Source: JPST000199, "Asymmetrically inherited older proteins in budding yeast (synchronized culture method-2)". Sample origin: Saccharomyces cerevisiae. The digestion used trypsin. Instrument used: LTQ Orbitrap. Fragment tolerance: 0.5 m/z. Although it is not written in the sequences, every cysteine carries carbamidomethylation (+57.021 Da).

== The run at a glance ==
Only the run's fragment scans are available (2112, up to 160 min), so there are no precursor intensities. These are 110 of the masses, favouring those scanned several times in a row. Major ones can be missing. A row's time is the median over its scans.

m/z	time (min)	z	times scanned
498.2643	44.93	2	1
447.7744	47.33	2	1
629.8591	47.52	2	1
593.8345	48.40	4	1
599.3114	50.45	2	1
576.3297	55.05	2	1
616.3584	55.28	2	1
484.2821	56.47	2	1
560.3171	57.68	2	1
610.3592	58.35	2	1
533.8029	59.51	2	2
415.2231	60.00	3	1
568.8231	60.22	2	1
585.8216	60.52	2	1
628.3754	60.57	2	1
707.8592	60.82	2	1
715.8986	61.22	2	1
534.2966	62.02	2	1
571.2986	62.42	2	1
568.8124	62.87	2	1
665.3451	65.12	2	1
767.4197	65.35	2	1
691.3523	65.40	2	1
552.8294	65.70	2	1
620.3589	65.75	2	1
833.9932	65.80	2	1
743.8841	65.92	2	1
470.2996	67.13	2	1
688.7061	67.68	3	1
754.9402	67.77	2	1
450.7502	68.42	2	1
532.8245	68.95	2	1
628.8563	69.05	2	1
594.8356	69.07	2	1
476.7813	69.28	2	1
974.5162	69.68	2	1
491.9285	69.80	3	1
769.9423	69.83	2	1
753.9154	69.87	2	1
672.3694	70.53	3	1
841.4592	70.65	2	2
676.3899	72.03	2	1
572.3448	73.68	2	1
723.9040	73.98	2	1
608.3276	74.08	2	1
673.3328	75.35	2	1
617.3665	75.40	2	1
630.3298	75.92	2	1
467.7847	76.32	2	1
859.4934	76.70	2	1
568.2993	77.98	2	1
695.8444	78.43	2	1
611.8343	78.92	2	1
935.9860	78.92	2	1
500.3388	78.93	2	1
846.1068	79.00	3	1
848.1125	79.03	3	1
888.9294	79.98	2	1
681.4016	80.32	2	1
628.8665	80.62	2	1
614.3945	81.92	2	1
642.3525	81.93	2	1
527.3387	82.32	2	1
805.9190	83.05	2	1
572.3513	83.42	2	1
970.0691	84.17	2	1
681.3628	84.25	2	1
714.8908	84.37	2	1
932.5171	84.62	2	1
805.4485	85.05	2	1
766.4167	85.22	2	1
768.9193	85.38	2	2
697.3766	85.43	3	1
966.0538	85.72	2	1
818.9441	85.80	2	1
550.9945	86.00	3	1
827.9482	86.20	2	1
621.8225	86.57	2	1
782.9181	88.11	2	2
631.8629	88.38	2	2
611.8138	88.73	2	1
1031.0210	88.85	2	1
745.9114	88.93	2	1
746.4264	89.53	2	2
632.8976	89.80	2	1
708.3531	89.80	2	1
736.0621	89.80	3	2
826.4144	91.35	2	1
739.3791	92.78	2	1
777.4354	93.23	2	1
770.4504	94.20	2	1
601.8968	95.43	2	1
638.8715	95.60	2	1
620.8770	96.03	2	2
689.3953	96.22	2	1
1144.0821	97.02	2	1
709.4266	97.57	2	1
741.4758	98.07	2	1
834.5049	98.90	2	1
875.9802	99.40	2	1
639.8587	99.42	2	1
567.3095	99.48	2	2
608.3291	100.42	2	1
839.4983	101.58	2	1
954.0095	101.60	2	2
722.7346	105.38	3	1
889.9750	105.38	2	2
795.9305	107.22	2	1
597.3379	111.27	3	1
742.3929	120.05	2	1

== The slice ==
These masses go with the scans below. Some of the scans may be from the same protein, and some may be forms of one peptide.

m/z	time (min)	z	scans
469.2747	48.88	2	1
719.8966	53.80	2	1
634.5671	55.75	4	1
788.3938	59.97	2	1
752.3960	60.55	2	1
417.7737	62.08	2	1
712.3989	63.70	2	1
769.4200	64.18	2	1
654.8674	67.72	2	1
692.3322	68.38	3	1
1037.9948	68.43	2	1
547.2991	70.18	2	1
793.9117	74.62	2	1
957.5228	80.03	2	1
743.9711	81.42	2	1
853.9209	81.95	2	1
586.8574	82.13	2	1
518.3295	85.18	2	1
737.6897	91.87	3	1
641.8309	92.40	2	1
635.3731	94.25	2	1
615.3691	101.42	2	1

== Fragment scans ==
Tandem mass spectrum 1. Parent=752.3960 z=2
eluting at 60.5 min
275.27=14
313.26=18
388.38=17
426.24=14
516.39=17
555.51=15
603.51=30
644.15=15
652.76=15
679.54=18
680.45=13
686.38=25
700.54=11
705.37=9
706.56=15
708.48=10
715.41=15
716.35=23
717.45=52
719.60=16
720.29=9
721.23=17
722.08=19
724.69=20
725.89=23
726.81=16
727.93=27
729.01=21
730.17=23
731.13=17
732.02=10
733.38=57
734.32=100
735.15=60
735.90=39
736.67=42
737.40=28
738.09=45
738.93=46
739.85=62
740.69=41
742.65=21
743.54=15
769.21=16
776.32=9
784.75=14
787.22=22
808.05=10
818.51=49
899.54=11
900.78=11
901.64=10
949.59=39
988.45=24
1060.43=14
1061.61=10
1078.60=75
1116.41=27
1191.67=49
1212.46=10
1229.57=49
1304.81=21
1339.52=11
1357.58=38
Fragment annotation: 1078.60 -> y9, 717.45 -> y6, 1191.67 -> y10, 1229.57 -> b11, 818.51 -> y7, 949.59 -> y8, 1357.58 -> b12, 603.51 -> y5, 1116.41 -> b10, 686.38 -> b6, 988.45 -> b9, 1304.81 -> y11, 313.26 -> b3, 516.39 -> y4, 388.38 -> y3, 555.51 -> b5, 426.24 -> b4, 275.27 -> y2
Likeliest peptide: AQIIEMTNSQIQK (99%)
Protein: Exocyst complex component SEC10 (SEC10, Q06245)

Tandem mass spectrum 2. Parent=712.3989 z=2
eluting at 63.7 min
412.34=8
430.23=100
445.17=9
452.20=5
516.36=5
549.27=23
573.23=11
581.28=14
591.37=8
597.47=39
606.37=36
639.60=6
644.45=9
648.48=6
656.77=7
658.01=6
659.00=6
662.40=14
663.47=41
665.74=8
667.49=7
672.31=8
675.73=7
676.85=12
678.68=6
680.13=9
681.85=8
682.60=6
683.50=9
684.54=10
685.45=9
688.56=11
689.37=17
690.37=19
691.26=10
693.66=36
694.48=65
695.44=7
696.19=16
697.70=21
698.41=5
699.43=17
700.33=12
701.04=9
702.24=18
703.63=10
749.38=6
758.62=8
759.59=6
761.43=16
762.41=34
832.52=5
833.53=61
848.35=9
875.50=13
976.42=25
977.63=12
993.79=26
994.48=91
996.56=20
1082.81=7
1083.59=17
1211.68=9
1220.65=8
Fragment annotation: 833.53 -> y8, 663.47 -> y6, 597.47 -> y11-18(2+), 606.37 -> y11(2+), 762.41 -> y7, 549.27 -> y5, 996.56 -> y9, 1083.59 -> y10, 761.43 -> b7, 662.40 -> b6, 875.50 -> b8, 573.23 -> b5-18, 703.63 -> p-18(2+), 1211.68 -> y11, 644.45 -> b6-18, 591.37 -> b5
Likeliest peptide: IVQSYAVNLPEGK[Label:13C(6)] (99%)
Protein: Homoaconitase, mitochondrial (LYS4, P49367)

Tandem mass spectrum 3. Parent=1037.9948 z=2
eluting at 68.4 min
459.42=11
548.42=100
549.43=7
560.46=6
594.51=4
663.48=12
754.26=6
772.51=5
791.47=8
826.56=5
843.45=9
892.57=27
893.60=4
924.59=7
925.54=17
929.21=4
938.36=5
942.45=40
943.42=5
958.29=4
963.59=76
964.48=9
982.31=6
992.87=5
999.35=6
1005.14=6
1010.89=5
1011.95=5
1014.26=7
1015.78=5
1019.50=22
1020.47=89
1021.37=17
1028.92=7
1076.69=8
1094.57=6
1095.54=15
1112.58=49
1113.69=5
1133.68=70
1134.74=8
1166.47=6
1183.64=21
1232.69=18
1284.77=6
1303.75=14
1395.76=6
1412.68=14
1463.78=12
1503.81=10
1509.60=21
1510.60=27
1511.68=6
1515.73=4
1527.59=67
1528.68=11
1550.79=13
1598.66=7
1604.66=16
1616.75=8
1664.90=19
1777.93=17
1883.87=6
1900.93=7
Fragment annotation: 548.42 -> y4, 963.59 -> y8, 1133.68 -> y10, 1527.59 -> b14, 1112.58 -> b10, 942.45 -> b8, 892.57 -> y7, 1509.60 -> b14-18, 1183.64 -> b11, 1664.90 -> y15, 1232.69 -> y11, 1777.93 -> y16, 925.54 -> b8-17, 1095.54 -> b10-17, 1303.75 -> y12, 1412.68 -> b13, 1550.79 -> y14, 663.48 -> y5, 1463.78 -> y13, 1528.68 -> b14 isotope, 964.48 -> y8 isotope, 843.45 -> b7, 1134.74 -> y10 isotope, 1076.69 -> y9, 791.47 -> y6, 924.59 -> b8-18, 1900.93 -> b17, 549.43 -> y4 isotope, 1395.76 -> b13-17, 1166.47 -> b11-17, 1284.77 -> b12, 982.31 -> b9-17, 754.26 -> b6-18, 1094.57 -> b10-18, 1883.87 -> b17-17, 999.35 -> b9, 1113.69 -> b10 isotope, 943.42 -> b8 isotope, 772.51 -> b6, 893.60 -> y7 isotope
Likeliest peptide: CHLNSCAVGIATQDPYLR (99%)
Protein: Glutamate synthase [NADH] (GLT1, Q12680)

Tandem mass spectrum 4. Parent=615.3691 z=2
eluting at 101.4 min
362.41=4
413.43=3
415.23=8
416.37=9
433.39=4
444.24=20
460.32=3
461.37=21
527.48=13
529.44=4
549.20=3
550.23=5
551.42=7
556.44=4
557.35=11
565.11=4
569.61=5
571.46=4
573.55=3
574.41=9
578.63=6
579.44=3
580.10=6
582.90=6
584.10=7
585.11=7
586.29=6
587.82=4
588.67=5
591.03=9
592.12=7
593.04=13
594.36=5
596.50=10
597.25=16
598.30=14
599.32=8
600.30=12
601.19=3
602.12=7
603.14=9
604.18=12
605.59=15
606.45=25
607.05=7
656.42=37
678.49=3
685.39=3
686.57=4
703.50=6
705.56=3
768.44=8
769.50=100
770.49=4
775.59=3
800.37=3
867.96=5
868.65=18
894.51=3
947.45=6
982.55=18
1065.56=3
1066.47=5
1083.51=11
Fragment annotation: -
Likeliest peptide: unassigned

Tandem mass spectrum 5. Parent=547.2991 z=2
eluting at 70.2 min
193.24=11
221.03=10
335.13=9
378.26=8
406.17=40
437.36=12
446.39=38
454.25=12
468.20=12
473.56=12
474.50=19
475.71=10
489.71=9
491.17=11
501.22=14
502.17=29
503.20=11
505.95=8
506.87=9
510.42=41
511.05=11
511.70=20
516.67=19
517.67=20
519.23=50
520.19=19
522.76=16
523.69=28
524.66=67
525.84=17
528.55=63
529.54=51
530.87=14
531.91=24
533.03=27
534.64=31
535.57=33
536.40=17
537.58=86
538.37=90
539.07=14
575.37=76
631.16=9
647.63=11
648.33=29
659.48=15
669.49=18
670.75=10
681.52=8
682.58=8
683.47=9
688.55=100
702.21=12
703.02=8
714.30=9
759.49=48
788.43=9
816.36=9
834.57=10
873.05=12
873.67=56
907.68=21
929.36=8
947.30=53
Fragment annotation: 688.55 -> y6, 538.37 -> p-18(2+), 575.37 -> y5, 873.67 -> y8, 947.30 -> b9, 519.23 -> b5, 759.49 -> y7, 406.17 -> b4, 446.39 -> y4, 648.33 -> b6, 502.17 -> b5-17, 520.19 -> b5 isotope, 501.22 -> b5-18, 437.36 -> y8(2+), 503.20 -> b5-17 isotope, 193.24 -> a2, 834.57 -> b8, 221.03 -> b2, 816.36 -> b8-18, 335.13 -> b3, 378.26 -> a4
Likeliest peptide: GYNAIESVIK (99%)
Protein: ATP-dependent helicase FUN30 (FUN30, P31380)

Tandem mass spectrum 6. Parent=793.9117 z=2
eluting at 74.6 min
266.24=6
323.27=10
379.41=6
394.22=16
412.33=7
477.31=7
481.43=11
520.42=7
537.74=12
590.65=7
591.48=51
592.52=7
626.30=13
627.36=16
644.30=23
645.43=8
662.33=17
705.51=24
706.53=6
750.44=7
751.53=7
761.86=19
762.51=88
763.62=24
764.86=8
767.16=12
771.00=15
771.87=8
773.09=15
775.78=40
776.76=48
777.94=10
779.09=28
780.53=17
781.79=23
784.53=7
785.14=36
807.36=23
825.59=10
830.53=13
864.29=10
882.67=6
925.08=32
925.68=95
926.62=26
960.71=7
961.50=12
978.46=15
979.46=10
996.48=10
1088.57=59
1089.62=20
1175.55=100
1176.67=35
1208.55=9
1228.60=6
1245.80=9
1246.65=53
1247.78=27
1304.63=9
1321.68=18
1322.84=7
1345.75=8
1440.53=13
Fragment annotation: 1175.55 -> y10, 925.68 -> y8, 762.51 -> y7, 1088.57 -> y9, 1246.65 -> y11, 591.48 -> y5, 785.14 -> p-18(2+), 1176.67 -> y10 isotope, 1247.78 -> y11 isotope, 926.62 -> y8 isotope, 763.62 -> y7 isotope, 705.51 -> y6, 644.30 -> b7-18, 807.36 -> b8-18, 1089.62 -> y9 isotope, 1321.68 -> b13, 662.33 -> b7, 394.22 -> b5-18, 978.46 -> b10-18, 996.48 -> b10, 323.27 -> b4-18, 1208.55 -> b12, 1304.63 -> b13-17, 645.43 -> b7-18 isotope, 1345.75 -> y12, 412.33 -> b5, 592.52 -> y5 isotope, 477.31 -> y4-17, 1322.84 -> b13 isotope, 266.24 -> y2, 379.41 -> y3, 706.53 -> y6 isotope, 1228.60 -> y11-18
Likeliest peptide: GPSVASYYGNPDILK[Label:13C(6)] (99%)
Protein: Small ribosomal subunit protein mS33 (RSM27, P53305)

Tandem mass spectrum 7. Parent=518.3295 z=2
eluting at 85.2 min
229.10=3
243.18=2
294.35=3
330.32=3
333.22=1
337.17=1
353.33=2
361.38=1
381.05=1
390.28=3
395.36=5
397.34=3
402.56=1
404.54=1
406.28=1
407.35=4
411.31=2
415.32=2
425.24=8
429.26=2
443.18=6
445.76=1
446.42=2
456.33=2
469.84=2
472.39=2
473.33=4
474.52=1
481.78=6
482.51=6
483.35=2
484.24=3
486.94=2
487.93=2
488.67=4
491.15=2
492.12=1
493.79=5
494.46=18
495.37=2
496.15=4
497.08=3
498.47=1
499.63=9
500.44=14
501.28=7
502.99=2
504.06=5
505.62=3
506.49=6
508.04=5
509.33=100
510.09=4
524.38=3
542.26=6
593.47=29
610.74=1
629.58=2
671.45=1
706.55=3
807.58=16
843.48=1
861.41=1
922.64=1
Fragment annotation: 509.33 -> p-18(2+), 593.47 -> y5, 494.46 -> y4, 807.58 -> y7, 425.24 -> b4-18, 443.18 -> b4, 542.26 -> b5, 407.35 -> y3, 706.55 -> y6, 294.35 -> y2, 390.28 -> y3-17, 229.10 -> b2, 524.38 -> b5-18, 330.32 -> b3, 495.37 -> y4 isotope
Likeliest peptide: IDTIVSILR[Label:13C(6)] (99%)
Protein: Protein SEY1 (SEY1, Q99287)

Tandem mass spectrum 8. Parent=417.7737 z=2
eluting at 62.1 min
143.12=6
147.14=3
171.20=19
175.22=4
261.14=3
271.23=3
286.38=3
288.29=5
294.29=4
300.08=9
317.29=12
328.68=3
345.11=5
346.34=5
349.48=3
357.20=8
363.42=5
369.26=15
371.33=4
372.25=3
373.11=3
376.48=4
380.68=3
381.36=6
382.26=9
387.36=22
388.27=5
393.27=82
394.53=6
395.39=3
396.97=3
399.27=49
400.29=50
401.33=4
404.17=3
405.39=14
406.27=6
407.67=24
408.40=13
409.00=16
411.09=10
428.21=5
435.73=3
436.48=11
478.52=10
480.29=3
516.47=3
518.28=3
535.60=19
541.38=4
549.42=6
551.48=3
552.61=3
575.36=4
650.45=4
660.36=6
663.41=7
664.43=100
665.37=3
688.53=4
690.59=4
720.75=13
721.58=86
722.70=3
Fragment annotation: 664.43 -> y6, 721.58 -> y7, 399.27 -> b4, 535.60 -> y5, 171.20 -> b2, 409.00 -> p-18(2+), 436.48 -> y4, 300.08 -> b3, 143.12 -> a2, 381.36 -> b4-18, 551.48 -> b6-18, 665.37 -> y6 isotope, 722.70 -> y7 isotope
Likeliest peptide: IGEVLGIK[Label:13C(6)] (95%)
Protein: Protein translocation protein SEC63 (SEC63, P14906)

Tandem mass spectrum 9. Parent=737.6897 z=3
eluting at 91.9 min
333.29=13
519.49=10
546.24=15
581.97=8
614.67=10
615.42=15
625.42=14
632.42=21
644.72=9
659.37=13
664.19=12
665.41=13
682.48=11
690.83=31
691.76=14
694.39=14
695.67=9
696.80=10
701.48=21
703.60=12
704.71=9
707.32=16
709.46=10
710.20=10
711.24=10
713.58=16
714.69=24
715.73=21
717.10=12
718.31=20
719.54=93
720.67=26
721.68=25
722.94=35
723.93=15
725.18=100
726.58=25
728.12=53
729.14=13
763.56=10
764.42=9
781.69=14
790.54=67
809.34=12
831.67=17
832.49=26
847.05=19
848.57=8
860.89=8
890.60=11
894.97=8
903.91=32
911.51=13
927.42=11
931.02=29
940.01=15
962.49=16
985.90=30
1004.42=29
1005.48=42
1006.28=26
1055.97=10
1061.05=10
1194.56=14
Fragment annotation: 790.54 -> y15(2+), 903.91 -> y17(2+), 832.49 -> y8, 632.42 -> b6, 847.05 -> y16(2+) or b16(2+), 831.67 -> b8, 962.49 -> b9, 546.24 -> y10(2+), 940.01 -> b18(2+), 615.42 -> b6-17, 625.42 -> y12(2+), 333.29 -> y3, 703.60 -> b7, 890.60 -> b17(2+), 519.49 -> y5 or b5, 581.97 -> y11(2+)
Likeliest peptide: GSFINIAQMSACVGQQSVEGK (99%)
Protein: DNA-directed RNA polymerase II subunit RPB1 (RPO21, P04050)

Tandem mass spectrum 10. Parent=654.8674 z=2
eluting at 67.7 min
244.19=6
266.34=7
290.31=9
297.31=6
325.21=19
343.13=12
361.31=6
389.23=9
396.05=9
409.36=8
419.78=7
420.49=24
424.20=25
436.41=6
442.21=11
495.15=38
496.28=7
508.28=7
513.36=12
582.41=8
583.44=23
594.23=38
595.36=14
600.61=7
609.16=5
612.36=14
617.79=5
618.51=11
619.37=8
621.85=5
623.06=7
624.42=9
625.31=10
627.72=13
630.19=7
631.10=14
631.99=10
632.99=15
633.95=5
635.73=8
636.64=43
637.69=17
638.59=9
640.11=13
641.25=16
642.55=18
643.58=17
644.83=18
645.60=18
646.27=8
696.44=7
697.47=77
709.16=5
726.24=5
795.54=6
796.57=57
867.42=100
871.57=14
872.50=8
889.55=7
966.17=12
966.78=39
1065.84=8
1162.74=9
Fragment annotation: 867.42 -> y8, 697.47 -> y6, 796.57 -> y7, 966.78 -> y9, 495.15 -> b5-18, 424.20 -> b4-18, 420.49 -> y4, 583.44 -> y5, 325.21 -> b3-18, 612.36 -> b6, 871.57 -> b8-18, 343.13 -> b3, 513.36 -> b5, 442.21 -> b4, 1162.74 -> y11-17, 646.27 -> p-18(2+), 1065.84 -> y10, 889.55 -> b8, 266.34 -> y2, 244.19 -> b2
Likeliest peptide: ENVVAVNYPGLK[Label:13C(6)] (99%)
Protein: Cystathionine gamma-lyase (CYS3, P31373)

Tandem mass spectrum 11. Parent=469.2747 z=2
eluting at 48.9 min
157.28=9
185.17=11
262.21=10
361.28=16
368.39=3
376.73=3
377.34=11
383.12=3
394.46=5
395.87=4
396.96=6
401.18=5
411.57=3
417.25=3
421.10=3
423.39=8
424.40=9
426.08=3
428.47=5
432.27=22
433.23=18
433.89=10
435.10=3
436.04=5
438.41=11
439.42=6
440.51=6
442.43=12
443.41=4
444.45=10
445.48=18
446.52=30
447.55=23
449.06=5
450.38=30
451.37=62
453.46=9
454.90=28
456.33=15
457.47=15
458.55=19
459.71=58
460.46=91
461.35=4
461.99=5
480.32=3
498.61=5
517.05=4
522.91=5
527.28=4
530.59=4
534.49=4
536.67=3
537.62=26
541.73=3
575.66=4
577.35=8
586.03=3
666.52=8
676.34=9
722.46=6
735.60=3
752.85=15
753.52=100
Fragment annotation: 753.52 -> y7, 460.46 -> p-18(2+), 537.62 -> y5, 458.55 -> b5, 185.17 -> b2, 377.34 -> y7(2+), 433.89 -> y8(2+), 157.28 -> a2, 666.52 -> y6, 440.51 -> b5-18, 735.60 -> y7-18
Likeliest peptide: AISEGLVSR[Label:13C(6)] (95%)
Protein: NADPH-dependent aldose reductase GRE3 (GRE3, P38715)

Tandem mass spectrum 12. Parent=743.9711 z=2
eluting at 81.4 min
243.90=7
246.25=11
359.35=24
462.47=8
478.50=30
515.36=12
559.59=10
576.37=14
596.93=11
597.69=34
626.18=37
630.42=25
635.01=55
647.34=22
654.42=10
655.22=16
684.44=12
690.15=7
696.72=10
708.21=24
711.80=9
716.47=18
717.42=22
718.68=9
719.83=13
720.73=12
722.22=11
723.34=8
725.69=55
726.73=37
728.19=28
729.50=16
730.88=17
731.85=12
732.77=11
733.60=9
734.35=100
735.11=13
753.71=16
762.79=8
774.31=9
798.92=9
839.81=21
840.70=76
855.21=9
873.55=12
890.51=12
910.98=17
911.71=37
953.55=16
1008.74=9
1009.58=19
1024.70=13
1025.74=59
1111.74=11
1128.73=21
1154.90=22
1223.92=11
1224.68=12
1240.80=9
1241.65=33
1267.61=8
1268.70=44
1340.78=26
Fragment annotation: -
Likeliest peptide: none found

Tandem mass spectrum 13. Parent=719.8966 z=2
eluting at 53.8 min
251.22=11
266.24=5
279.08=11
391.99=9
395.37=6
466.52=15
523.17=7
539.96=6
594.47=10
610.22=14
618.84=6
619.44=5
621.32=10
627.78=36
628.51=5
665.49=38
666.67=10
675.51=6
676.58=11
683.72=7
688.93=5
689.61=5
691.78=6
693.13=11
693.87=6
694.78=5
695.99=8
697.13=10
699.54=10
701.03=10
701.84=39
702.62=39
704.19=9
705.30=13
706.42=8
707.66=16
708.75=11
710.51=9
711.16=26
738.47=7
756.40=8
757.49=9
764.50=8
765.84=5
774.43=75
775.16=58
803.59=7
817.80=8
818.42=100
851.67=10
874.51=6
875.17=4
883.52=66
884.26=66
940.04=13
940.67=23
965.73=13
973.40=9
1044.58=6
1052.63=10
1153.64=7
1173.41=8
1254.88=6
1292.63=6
Fragment annotation: 774.43 -> b8, 665.49 -> y6, 627.78 -> y12(2+), 711.16 -> p-18(2+), 466.52 -> y4, 965.73 -> y9, 851.67 -> y8, 666.67 -> y6 isotope, 1052.63 -> y10, 594.47 -> y5, 973.40 -> b10, 757.49 -> b8-17, 756.40 -> b8-18, 764.50 -> y7, 1153.64 -> y11, 675.51 -> b7, 1044.58 -> b11, 395.37 -> y3, 1254.88 -> y12, 266.24 -> y2
Likeliest peptide: AITTSNSVAQAELK[Label:13C(6)] (99%)
Protein: Large ribosomal subunit protein bL17m (MRPL8, P22353)

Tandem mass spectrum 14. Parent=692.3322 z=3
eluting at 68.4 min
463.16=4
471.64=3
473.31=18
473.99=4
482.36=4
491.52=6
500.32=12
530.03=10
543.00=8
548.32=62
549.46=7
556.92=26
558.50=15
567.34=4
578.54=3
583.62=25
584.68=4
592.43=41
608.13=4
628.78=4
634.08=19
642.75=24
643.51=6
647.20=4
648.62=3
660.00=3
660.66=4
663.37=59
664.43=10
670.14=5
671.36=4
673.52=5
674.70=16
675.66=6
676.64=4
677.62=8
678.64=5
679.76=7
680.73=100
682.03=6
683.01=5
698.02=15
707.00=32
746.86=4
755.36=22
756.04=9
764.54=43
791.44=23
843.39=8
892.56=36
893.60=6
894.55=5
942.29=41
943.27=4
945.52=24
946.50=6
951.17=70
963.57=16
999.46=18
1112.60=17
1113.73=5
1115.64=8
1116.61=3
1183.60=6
Same neutral mass as scan 3, at another charge and at about the same time. Recurring here: scan 3's b9, b10, b11, y4, y5, y6, y7 and y8.
Fragment annotation: 951.17 -> b17(2+), 548.32 -> y4, 663.37 -> y5, 764.54 -> b14(2+), 942.29 -> b8 or b17-18(2+), 592.43 -> b11(2+), 892.56 -> y7, 707.00 -> b13(2+), 556.92 -> b10(2+), 945.52 -> y8-18, 642.75 -> b12(2+), 791.44 -> y6, 755.36 -> b14-18(2+) or b6-17, 999.46 -> b9, 1112.60 -> b10, 963.57 -> y8, 558.50 -> y10-18(2+), 698.02 -> b13-18(2+), 500.32 -> b9(2+), 530.03 -> y9-18(2+), 664.43 -> y5 isotope, 1115.64 -> y10-18, 843.39 -> b7, 549.46 -> y4 isotope, 893.60 -> y7 isotope, 1183.60 -> b11, 1113.73 -> b10 isotope, 567.34 -> y10(2+)
Likeliest peptide: CHLNSCAVGIATQDPYLR (99%)
Protein: Glutamate synthase [NADH] (GLT1, Q12680)

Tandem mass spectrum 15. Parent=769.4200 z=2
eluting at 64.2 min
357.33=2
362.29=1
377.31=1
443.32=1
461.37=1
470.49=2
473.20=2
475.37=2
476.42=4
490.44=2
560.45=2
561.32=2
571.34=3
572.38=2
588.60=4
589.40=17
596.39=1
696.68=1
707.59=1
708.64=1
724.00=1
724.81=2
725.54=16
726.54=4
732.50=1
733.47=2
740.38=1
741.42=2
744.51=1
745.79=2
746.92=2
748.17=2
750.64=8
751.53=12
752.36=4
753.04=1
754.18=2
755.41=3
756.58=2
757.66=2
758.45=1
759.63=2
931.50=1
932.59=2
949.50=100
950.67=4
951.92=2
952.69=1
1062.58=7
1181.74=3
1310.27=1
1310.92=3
Fragment annotation: -
Likeliest peptide: none found

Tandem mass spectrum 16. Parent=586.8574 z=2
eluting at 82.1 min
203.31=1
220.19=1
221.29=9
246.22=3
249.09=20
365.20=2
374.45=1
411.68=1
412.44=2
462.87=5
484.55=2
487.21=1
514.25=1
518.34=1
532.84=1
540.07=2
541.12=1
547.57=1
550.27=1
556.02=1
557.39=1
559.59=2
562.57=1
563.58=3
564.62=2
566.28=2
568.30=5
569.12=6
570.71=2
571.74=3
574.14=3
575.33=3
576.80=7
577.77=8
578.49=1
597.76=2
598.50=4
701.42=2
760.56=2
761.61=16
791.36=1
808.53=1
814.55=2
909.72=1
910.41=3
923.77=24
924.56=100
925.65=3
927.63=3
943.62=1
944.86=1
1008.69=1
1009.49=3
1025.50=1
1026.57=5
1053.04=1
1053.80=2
Fragment annotation: -
Likeliest peptide: none found

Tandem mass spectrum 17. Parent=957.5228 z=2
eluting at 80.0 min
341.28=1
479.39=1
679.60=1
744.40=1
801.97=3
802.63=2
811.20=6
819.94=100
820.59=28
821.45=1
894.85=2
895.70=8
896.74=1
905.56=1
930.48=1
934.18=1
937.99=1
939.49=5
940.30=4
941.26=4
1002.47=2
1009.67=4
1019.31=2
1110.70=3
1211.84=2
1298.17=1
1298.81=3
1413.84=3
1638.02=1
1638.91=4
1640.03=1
Fragment annotation: -
Likeliest peptide: not identified

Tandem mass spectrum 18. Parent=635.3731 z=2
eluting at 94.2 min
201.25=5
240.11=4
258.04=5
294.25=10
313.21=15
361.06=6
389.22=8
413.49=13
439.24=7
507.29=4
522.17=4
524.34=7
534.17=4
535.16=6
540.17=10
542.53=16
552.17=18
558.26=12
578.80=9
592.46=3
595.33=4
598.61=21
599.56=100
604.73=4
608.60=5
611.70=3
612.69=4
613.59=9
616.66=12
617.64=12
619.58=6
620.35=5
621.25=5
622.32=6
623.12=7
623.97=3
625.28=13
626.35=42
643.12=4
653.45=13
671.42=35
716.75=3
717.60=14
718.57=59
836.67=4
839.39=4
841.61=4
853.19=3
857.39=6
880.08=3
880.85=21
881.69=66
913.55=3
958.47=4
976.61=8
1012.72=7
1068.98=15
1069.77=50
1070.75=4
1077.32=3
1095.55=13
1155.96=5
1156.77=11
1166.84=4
Fragment annotation: 599.56 -> b6, 626.35 -> p-18(2+), 671.42 -> y5, 542.53 -> b5, 413.49 -> b4, 1095.55 -> b10, 558.26 -> y4, 524.34 -> b5-18
Likeliest peptide: DVVVEGLRRAR (85%)
Protein: Large ribosomal subunit protein uL16 (RPL10, P41805)

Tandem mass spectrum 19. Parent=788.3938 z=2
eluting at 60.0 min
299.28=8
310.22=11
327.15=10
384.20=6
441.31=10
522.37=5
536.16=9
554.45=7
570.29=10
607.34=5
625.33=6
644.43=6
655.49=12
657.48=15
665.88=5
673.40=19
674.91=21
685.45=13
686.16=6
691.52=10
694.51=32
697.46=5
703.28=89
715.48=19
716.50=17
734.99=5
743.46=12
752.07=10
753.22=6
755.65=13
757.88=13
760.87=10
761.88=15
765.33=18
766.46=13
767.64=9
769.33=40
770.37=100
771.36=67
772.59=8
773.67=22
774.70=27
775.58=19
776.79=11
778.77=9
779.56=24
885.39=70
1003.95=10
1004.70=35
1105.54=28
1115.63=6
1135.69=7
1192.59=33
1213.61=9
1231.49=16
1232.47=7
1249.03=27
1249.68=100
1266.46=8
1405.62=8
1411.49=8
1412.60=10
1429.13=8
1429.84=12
Fragment annotation: 1249.68 -> y11, 703.28 -> y13(2+), 1004.70 -> y8, 1192.59 -> y10, 694.51 -> y13-18(2+), 1105.54 -> y9, 779.56 -> p-18(2+), 674.91 -> y12(2+), 657.48 -> a8, 685.45 -> b8, 310.22 -> b4-17, 327.15 -> b4, 554.45 -> b7-18, 384.20 -> b5, 625.33 -> y11(2+), 665.88 -> y12-18(2+)
Likeliest peptide: AVGVGSTLNNSEMYK[Label:13C(6)] (99%)
Protein: Transcription factor SPN1 (SPN1, Q06505)

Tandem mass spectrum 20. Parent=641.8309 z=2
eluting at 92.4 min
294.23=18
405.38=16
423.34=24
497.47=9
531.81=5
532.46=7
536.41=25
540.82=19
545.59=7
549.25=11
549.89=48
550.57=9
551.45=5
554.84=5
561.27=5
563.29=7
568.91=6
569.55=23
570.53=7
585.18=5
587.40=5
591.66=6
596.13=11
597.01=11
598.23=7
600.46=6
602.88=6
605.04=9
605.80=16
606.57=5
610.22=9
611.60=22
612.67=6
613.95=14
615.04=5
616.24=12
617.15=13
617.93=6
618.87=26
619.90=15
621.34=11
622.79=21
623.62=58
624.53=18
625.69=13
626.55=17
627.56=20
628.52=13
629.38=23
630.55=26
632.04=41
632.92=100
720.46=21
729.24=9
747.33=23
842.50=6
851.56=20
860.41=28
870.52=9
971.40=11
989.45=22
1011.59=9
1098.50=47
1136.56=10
Fragment annotation: 632.92 -> p-18(2+), 549.89 -> y9(2+), 1098.50 -> y9, 860.41 -> b8, 536.41 -> y4, 423.34 -> y3, 747.33 -> b7, 989.45 -> b9, 720.46 -> y6, 851.56 -> y7, 294.23 -> y2, 616.24 -> b6-18, 971.40 -> b9-18, 1136.56 -> b10, 729.24 -> b7-18, 1011.59 -> y8, 563.29 -> b5, 842.50 -> b8-18
Likeliest peptide: ALSCMALLEFK (99%)
Protein: Serine/threonine-protein phosphatase T (PPT1, P53043)

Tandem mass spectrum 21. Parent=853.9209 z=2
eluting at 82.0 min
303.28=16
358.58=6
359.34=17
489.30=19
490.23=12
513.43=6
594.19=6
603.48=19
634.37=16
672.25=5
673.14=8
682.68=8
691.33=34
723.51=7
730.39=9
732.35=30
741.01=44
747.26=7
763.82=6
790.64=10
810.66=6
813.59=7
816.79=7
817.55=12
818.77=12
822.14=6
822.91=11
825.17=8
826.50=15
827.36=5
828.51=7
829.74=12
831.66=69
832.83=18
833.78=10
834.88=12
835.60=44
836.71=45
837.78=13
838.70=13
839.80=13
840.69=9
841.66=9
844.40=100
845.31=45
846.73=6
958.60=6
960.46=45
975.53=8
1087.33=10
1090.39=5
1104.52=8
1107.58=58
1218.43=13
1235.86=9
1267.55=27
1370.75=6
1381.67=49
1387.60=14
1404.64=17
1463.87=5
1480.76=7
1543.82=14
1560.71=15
Fragment annotation: 1107.58 -> y9, 1381.67 -> y11, 960.46 -> y8, 741.01 -> y12(2+), 691.33 -> y11(2+), 732.35 -> y6, 1267.55 -> y10, 603.48 -> y5, 489.30 -> y4, 1404.64 -> b11, 634.37 -> y10(2+), 303.28 -> y3, 1560.71 -> b13, 1387.60 -> b11-17, 1218.43 -> b10, 730.39 -> b6-17, 975.53 -> b8, 1104.52 -> b9, 1480.76 -> y12, 828.51 -> y7-18, 747.26 -> b6, 958.60 -> b8-17, 1090.39 -> y9-17
Likeliest peptide: ILVNCFNNENWGVK (99%)
Protein: Protein DOA1 (DOA1, P36037)

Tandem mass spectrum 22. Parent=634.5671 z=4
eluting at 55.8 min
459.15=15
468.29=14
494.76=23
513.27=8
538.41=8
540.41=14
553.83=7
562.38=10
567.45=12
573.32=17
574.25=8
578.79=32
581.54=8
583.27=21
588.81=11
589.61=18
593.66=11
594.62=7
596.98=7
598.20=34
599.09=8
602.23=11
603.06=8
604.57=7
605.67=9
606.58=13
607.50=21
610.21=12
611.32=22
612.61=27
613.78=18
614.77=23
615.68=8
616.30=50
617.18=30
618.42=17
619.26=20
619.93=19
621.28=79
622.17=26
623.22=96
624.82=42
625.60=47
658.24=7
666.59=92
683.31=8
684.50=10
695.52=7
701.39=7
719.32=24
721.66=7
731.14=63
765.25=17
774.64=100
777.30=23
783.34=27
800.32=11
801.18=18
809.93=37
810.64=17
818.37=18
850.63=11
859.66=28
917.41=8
Fragment annotation: 774.64 -> y15(2+), 666.59 -> y13(2+), 731.14 -> y14(2+), 809.93 -> y16(2+), 859.66 -> y17(2+), 719.32 -> b8, 818.37 -> b9, 801.18 -> b17(2+) or y16-18(2+), 573.32 -> y5, 468.29 -> y9(2+) or y4-18, 602.23 -> b7-18, 574.25 -> y5 isotope
Likeliest peptide: TSSSAEGVVVASESPVIAPHGSSHSR (99%)
Protein: Phosphate system positive regulatory protein PHO4 (PHO4, P07270)

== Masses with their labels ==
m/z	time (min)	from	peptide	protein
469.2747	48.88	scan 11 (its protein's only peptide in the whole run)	AISEGLVSR[Label:13C(6)]	GRE3 (rests on one peptide)
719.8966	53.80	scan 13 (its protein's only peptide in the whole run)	AITTSNSVAQAELK[Label:13C(6)]	MRPL8 (rests on one peptide)
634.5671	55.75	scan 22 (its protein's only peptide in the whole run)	TSSSAEGVVVASESPVIAPHGSSHSR	PHO4 (rests on one peptide)
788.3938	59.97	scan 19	AVGVGSTLNNSEMYK[Label:13C(6)]	SPN1
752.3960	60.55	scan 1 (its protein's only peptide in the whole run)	AQIIEMTNSQIQK	SEC10 (rests on one peptide)
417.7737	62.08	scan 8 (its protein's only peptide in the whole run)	IGEVLGIK[Label:13C(6)]	SEC63 (rests on one peptide)
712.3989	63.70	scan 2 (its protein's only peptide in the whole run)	IVQSYAVNLPEGK[Label:13C(6)]	LYS4 (rests on one peptide)
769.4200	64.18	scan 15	not assigned	-
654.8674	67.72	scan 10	ENVVAVNYPGLK[Label:13C(6)]	CYS3
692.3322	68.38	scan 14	CHLNSCAVGIATQDPYLR	GLT1
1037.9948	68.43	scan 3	CHLNSCAVGIATQDPYLR	GLT1
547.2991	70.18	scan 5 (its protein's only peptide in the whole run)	GYNAIESVIK	FUN30 (rests on one peptide)
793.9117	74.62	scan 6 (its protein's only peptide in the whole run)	GPSVASYYGNPDILK[Label:13C(6)]	RSM27 (rests on one peptide)
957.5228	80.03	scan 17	not assigned	-
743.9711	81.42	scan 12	not assigned	-
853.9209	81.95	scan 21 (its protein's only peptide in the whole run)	ILVNCFNNENWGVK	DOA1 (rests on one peptide)
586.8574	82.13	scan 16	not assigned	-
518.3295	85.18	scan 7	IDTIVSILR[Label:13C(6)]	SEY1
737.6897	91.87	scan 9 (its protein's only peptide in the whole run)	GSFINIAQMSACVGQQSVEGK	RPO21 (rests on one peptide)
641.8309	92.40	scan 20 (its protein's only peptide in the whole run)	ALSCMALLEFK	PPT1 (rests on one peptide)
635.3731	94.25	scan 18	DVVVEGLRRAR	RPL10
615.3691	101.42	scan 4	not assigned	-